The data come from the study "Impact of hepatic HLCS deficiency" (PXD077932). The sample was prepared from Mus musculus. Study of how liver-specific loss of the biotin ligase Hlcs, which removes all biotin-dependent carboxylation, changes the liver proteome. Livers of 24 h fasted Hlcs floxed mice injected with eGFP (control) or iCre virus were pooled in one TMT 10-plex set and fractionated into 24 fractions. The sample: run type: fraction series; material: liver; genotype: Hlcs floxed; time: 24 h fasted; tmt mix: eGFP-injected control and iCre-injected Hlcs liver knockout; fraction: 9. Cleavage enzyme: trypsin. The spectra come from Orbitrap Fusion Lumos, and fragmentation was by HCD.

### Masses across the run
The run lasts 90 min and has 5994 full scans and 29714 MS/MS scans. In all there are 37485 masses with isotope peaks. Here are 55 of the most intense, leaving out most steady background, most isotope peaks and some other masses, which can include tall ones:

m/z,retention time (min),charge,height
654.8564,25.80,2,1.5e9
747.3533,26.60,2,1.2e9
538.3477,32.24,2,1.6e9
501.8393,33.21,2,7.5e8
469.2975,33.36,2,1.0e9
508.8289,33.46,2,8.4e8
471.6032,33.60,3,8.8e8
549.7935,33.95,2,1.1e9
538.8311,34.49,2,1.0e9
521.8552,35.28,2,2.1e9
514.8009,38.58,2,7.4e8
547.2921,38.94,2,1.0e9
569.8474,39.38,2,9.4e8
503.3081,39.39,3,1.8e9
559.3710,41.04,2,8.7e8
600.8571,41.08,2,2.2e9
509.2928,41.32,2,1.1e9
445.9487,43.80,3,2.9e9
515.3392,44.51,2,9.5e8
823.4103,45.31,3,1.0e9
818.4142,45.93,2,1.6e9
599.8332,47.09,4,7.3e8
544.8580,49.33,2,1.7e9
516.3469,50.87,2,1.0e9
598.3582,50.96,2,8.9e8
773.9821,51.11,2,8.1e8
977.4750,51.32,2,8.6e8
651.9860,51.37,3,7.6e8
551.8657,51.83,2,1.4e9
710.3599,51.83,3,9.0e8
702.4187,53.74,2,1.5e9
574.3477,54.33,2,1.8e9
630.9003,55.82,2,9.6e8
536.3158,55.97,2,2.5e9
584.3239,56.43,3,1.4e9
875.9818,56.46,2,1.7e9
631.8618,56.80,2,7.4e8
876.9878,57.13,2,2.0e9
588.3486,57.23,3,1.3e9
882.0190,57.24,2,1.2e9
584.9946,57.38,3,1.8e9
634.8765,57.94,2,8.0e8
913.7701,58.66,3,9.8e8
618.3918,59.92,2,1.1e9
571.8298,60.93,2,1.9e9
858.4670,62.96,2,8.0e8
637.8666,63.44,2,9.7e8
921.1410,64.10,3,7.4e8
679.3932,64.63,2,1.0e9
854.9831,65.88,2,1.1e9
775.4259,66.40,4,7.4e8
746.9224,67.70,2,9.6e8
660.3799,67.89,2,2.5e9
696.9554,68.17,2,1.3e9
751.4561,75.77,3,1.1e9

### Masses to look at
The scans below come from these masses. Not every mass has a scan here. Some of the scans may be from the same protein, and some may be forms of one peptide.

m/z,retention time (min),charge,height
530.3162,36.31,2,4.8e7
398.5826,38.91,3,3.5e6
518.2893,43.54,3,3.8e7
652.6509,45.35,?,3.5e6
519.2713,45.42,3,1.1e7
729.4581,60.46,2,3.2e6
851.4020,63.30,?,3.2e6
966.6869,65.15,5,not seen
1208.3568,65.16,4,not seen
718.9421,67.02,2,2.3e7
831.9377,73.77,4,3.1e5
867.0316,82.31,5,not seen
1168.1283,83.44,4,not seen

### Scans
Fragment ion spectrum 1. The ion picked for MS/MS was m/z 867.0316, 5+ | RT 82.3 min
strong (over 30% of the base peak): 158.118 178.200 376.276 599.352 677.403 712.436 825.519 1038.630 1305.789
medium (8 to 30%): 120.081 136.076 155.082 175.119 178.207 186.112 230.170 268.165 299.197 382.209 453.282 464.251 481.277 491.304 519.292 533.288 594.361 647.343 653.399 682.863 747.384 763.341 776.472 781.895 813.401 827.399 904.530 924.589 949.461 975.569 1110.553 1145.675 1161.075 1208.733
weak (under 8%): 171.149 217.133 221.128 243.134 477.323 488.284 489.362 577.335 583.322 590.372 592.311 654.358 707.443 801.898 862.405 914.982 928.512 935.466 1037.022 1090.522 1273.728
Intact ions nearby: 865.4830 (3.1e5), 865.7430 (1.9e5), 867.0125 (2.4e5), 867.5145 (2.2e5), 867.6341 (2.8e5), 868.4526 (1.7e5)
Putative peptide: (tmt)-HLAEFTHVEAEC(cam)PFLTFEDLLNRLEDLVC(cam)DVVDR, probability 99%
Explained peaks: 747.38: b11^2; 827.40: b12^2; 175.12: y1; 647.34: b9^2; 682.86: b10^2; 533.29: b7^2; 120.08: imm F; 1161.08: y19^2; 230.17: whole tag; 1110.55: y18^2; 949.46: b14^2; 763.34: y6; 488.28: y4; 1090.52: y9; 801.90: y13^2; 862.41: y7; 928.51: b6; 914.98: y15^2; 1037.02: y17^2

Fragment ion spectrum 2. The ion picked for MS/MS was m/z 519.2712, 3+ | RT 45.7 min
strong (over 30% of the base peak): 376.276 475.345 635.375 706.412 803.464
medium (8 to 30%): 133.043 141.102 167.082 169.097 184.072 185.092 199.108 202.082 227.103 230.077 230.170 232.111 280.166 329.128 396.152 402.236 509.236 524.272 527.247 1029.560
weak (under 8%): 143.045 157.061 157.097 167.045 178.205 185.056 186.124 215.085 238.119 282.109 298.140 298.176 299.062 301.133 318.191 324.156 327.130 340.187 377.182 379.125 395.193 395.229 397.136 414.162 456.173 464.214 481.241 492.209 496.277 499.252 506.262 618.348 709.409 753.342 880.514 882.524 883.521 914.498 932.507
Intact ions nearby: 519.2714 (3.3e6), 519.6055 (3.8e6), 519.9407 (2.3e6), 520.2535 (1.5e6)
Putative peptide: NDPSLPEPAC(cam)VK(tmt), probability 99%
Explained peaks: 376.28: y1; 635.38: y3; 475.35: y2; 803.46: y5; 706.41: y4; 227.10: PE internal; 230.17: whole tag; 280.17: PSL-18 internal; 402.24: y5^2; 524.27: PSLPE internal; 167.08: PS-18 internal; 230.08: b2; 141.10: PA-28 internal; 133.04: imm C(cam); 509.24: b5-18; 169.10: PA internal; 527.25: b5; 396.15: b4-18; 329.13: PAC(cam) internal; 1029.56: y7; 185.09: PS internal; 202.08: a2; 199.11: PE-28 internal; 327.13: b3; 298.18: PSL internal; 395.19: PEPA internal; 318.19: y3^2; 324.16: PEP internal; 753.34: b7; 914.50: y6-18; 414.16: b4; 157.10: PS-28 internal; 397.14: b4-17; 340.19: LPE internal; 932.51: y6; 395.23: PSLP internal; 298.14: EPA internal; 618.35: y3-17; 499.25: a5

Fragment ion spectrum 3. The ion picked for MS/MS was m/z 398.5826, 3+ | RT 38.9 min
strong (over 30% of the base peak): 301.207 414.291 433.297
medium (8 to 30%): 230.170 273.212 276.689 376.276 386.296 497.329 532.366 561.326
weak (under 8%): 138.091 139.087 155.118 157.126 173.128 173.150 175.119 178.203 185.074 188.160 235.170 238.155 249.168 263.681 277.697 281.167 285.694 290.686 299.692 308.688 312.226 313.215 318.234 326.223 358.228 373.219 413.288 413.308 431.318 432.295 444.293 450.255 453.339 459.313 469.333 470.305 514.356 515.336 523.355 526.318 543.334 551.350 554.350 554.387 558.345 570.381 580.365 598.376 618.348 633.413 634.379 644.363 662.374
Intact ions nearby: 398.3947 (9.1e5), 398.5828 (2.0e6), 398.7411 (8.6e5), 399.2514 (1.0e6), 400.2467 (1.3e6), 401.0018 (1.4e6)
Putative peptide: (tmt)-ALM(ox)TVGK(tmt), probability 99%
Explained peaks: 433.30: y2; 414.29: b2; 301.21: b1; 230.17: whole tag; 561.33: b3; 497.33: b3-64; 386.30: a2; 376.28: y1; 273.21: a1; 532.37: y3; 662.37: b4; 644.36: b4-18; 515.34: y3-17; 598.38: b4-64; 633.41: y4; 634.38: a4; 514.36: y3-18

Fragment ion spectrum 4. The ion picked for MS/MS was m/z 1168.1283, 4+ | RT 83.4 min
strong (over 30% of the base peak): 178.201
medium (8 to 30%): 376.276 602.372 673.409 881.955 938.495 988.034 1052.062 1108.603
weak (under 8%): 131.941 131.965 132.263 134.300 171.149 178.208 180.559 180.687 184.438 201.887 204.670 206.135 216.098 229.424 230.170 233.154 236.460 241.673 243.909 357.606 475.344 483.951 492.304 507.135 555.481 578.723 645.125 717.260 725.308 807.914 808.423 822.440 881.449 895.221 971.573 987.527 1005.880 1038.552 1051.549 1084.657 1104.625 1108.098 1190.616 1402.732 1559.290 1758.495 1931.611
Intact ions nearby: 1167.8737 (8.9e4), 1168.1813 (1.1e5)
Putative peptide: (tmt)-YVISLNEDASVHGFIVQLPLDSENSINTEAVINAIAPEK(tmt) via the M+1 peak, probability 85%
Explained peaks: 602.37: y3; 376.28: y1; 673.41: y4; 1108.60: b18^2 13C; 881.96: b14^2 13C; 988.03: b16^2 13C; 881.45: b14^2; 971.57: y7; 230.17: whole tag; 987.53: b16^2; 1108.10: b18^2; 1084.66: y8; 1051.55: b17^2; 807.91: b13^2; 492.30: b2; 1402.73: b11-18

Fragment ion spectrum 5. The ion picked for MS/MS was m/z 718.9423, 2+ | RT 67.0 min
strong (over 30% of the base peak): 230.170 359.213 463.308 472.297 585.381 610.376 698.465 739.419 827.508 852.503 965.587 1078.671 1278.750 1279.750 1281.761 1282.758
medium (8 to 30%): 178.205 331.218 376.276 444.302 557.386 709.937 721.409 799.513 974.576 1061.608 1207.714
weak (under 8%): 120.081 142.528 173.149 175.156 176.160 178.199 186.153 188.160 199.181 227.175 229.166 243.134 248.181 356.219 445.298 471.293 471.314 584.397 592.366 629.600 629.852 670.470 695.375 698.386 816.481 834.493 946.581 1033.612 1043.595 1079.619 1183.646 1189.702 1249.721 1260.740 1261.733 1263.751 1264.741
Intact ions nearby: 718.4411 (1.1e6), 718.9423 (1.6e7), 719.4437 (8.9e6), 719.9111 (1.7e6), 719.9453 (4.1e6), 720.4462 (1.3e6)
Putative peptide: (tmt)-ELILEFSK(tmt), probability 99%
Explained peaks: 472.30: b2; 585.38: b3; 359.21: b1; 852.50: y5; 230.17: whole tag; 827.51: b5; 610.38: y3; 739.42: y4; 698.47: b4; 965.59: y6; 463.31: y2; 1078.67: y7; 376.28: y1; 331.22: a1; 444.30: a2; 974.58: b6; 557.39: a3; 1061.61: b7; 709.94: parent-18^2; 799.51: a5; 721.41: y4-18; 946.58: a6; 670.47: a4; 243.13: LE internal; 227.18: LI internal; 199.18: LI-28 internal; 120.08: imm F; 1033.61: a7; 356.22: ILE internal; 834.49: y5-18; 1043.60: b7-18; 445.30: y2-18; 592.37: y3-18

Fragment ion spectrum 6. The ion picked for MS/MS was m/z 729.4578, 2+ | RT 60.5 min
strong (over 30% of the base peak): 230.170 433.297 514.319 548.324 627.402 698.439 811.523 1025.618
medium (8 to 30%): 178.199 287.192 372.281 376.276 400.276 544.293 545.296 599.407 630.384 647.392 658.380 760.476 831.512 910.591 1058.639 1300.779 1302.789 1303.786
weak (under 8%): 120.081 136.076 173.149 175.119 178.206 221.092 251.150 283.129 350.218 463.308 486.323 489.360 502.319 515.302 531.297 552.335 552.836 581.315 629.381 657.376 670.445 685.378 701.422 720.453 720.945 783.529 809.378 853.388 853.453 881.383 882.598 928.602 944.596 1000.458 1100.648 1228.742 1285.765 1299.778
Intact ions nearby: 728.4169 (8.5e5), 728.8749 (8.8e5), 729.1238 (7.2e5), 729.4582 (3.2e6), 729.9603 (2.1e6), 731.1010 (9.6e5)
Putative peptide: (tmt)-GINIALVN(deam)GK(tmt), probability 99%
Explained peaks: 433.30: y2; 698.44: b5; 548.32: y3; 811.52: b6; 514.32: b3; 230.17: whole tag; 1025.62: b8; 627.40: b4; 599.41: a4; 910.59: b7; 376.28: y1; 831.51: y6; 647.39: y4; 287.19: b1; 372.28: a2; 760.48: y5; 400.28: b2; 1058.64: y8; 944.60: y7; 486.32: a3; 783.53: a6; 670.45: a5; 720.45: parent-18^2; 720.95: parent-17^2; 629.38: y4-18; 882.60: a7; 531.30: y3-17

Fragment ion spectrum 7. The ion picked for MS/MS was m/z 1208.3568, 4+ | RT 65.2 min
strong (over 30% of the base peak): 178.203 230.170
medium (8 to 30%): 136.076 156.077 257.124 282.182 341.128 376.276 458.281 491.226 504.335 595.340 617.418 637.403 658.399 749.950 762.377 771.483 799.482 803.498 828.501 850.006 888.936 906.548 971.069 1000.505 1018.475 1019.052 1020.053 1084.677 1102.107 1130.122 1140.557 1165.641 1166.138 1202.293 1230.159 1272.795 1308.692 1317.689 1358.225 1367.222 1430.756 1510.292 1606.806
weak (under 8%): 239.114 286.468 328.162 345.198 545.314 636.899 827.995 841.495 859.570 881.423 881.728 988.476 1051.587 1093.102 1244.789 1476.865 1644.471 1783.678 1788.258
Putative peptide: (tmt)-DLHYQNPHSNAVGNPEYLNTAQPTC(cam)LSSGFNSPALWIQK(tmt) via the M+3 peak, probability 80%
Explained peaks: 230.17: whole tag; 376.28: y1; 803.50: y4; 1084.68: y7; 504.34: y2; 1000.51: b6; 595.34: b3; 617.42: y3; 888.94: b14^2; 458.28: b2; 136.08: imm Y; 345.20: b1

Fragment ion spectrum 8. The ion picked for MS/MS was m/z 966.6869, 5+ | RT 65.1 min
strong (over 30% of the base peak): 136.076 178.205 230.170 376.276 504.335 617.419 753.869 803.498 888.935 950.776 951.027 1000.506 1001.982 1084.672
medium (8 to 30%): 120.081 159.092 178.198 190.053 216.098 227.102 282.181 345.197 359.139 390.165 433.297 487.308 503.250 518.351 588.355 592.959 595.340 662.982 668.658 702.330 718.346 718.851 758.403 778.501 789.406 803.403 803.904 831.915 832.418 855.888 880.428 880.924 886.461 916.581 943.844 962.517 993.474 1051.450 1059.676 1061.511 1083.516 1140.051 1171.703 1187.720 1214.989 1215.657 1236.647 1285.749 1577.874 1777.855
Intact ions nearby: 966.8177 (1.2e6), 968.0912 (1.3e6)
Putative peptide: (tmt)-DLHYQNPHSNAVGNPEYLNTAQPTC(cam)LSSGFNSPALWIQK(tmt) via the M+2 peak, probability 95%
Explained peaks: 888.94: b14^2; 504.34: y2; 376.28: y1; 803.50: y4; 617.42: y3; 753.87: b11^2; 1084.67: y7; 1001.98: b16^2; 230.17: whole tag; 1000.51: b6; 136.08: imm Y; 592.96: b14^3; 803.90: b12^2 13C; 503.25: PEYL internal; 1083.52: b17^2; 487.31: y2-17; 803.40: b12^2; 718.85: b10^2 13C; 916.58: y5; 159.09: imm W; 886.46: b5; 359.14: PTC(cam) internal; 282.18: PAL internal; 880.92: b14-17^2 13C; 832.42: b13^2 13C; 227.10: PE internal; 718.35: b10^2; 216.10: NT internal; 120.08: imm F; 758.40: b4; 1285.75: y9; 831.92: b13^2; 880.43: b14-17^2; 1140.05: b18^2; 345.20: b1; 993.47: b16-17^2; 390.17: PEY internal; 595.34: b3; 1171.70: y8

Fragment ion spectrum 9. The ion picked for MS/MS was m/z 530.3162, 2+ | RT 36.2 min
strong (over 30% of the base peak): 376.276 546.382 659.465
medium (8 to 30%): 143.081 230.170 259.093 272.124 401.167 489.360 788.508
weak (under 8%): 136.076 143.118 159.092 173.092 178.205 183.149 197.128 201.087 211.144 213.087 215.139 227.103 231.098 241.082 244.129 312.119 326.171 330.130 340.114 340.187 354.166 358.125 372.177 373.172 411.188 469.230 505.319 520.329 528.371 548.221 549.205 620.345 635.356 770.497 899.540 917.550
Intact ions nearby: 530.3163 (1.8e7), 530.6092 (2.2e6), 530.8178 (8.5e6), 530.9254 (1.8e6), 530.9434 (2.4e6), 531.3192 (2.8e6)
Putative peptide: AAEEIGIK(tmt), probability 99%
Explained peaks: 546.38: y3; 376.28: y1; 659.47: y4; 489.36: y2; 143.08: b2; 259.09: EE internal; 272.12: b3; 788.51: y5; 401.17: b4; 230.17: whole tag; 241.08: EE-18 internal; 201.09: AE internal; 330.13: AEE internal; 770.50: y5-18; 231.10: EE-28 internal; 373.17: a4; 354.17: EEI-18 internal; 312.12: AEE-18 internal; 917.55: y6; 173.09: AE-28 internal; 372.18: EEI internal; 244.13: a3; 528.37: y3-18; 899.54: y6-18

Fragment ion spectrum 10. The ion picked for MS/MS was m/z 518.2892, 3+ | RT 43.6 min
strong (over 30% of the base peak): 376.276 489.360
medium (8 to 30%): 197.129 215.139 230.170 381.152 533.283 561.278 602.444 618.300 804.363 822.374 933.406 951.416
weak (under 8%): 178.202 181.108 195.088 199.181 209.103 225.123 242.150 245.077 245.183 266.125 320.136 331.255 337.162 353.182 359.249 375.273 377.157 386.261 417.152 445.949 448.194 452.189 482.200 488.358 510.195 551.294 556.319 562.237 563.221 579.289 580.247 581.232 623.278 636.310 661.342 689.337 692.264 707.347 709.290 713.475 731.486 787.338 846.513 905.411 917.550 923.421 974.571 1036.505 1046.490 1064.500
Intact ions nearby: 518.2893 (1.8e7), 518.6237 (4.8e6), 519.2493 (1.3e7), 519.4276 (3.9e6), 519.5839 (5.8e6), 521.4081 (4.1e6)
Putative peptide: ELQAHGADELLK(tmt), probability 99%
Explained peaks: 376.28: y1; 489.36: y2; 804.36: b8-18; 951.42: b9; 933.41: b9-18; 822.37: b8; 215.14: a2; 602.44: y3; 381.15: HGAD internal; 230.17: whole tag; 561.28: b5-18; 618.30: b6-18; 353.18: b3-18; 974.57: y7; 689.34: b7-18; 923.42: a9; 579.29: b5; 551.29: a5; 636.31: b6; 266.13: AHG internal; 209.10: AH internal; 1064.50: b10; 707.35: b7; 337.16: QAH internal; 245.08: DE internal; 225.12: b2-18; 1046.49: b10-18; 556.32: y8^2; 731.49: y4; 195.09: HG internal; 245.18: y2^2; 181.11: AH-28 internal; 1036.51: a10; 846.51: y5; 713.48: y4-18; 359.25: y1-17; 917.55: y6; 242.15: LQ internal

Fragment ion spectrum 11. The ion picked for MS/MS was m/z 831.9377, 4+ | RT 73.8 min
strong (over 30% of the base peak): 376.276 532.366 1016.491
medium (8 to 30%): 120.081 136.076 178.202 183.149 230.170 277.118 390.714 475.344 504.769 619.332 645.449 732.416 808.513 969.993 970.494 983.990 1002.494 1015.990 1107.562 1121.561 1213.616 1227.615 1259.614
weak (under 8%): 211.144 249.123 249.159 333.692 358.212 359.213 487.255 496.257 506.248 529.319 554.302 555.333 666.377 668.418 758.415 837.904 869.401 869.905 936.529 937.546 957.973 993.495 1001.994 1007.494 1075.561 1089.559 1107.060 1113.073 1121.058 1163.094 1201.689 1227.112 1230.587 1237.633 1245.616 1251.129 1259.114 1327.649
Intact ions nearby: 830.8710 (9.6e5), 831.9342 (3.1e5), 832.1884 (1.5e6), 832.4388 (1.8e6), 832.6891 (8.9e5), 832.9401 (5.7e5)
Putative peptide: not identified

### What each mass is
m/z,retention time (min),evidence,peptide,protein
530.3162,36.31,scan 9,AAEEIGIK(tmt),Mthfd1
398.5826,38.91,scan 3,(tmt)-ALM(ox)TVGK(tmt),Nars1
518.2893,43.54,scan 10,ELQAHGADELLK(tmt),Arpc2
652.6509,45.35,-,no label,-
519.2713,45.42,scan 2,NDPSLPEPAC(cam)VK(tmt),Nars1
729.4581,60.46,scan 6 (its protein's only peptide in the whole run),(tmt)-GINIALVN(deam)GK(tmt),Fam3c (rests on one peptide)
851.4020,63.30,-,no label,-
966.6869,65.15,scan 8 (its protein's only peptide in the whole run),(tmt)-DLHYQNPHSNAVGNPEYLNTAQPTC(cam)LSSGFNSPALWIQK(tmt) via the M+2 peak,Egfr (rests on one peptide)
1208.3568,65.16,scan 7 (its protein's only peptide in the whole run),(tmt)-DLHYQNPHSNAVGNPEYLNTAQPTC(cam)LSSGFNSPALWIQK(tmt) via the M+3 peak (uncertain),"Egfr, if the peptide is right (rests on one peptide)"
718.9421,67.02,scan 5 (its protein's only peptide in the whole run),(tmt)-ELILEFSK(tmt),Egfr (rests on one peptide)
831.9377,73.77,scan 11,no label,-
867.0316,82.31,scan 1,(tmt)-HLAEFTHVEAEC(cam)PFLTFEDLLNRLEDLVC(cam)DVVDR,Nars1
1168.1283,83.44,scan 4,(tmt)-YVISLNEDASVHGFIVQLPLDSENSINTEAVINAIAPEK(tmt) via the M+1 peak,Mthfd1

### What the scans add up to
- Scans 1, 2 and 3: 3 peptides of Asparagine--tRNA ligase, cytoplasmic (Nars1, Q8BP47). These scans cover residues 43-49, 116-127 and 342-375 of its 559 residues.
- Scans 4 and 9: 2 peptides of C-1-tetrahydrofolate synthase, cytoplasmic (Mthfd1, Q922D8). These scans cover residues 59-66 and 84-122 of its 935 residues.
- Scans 5 and 8: 2 peptides of Epidermal growth factor receptor (Egfr, Q01279). These scans cover residues 965-972 and 1122-1160 of its 1210 residues. Scan 7 may belong here too.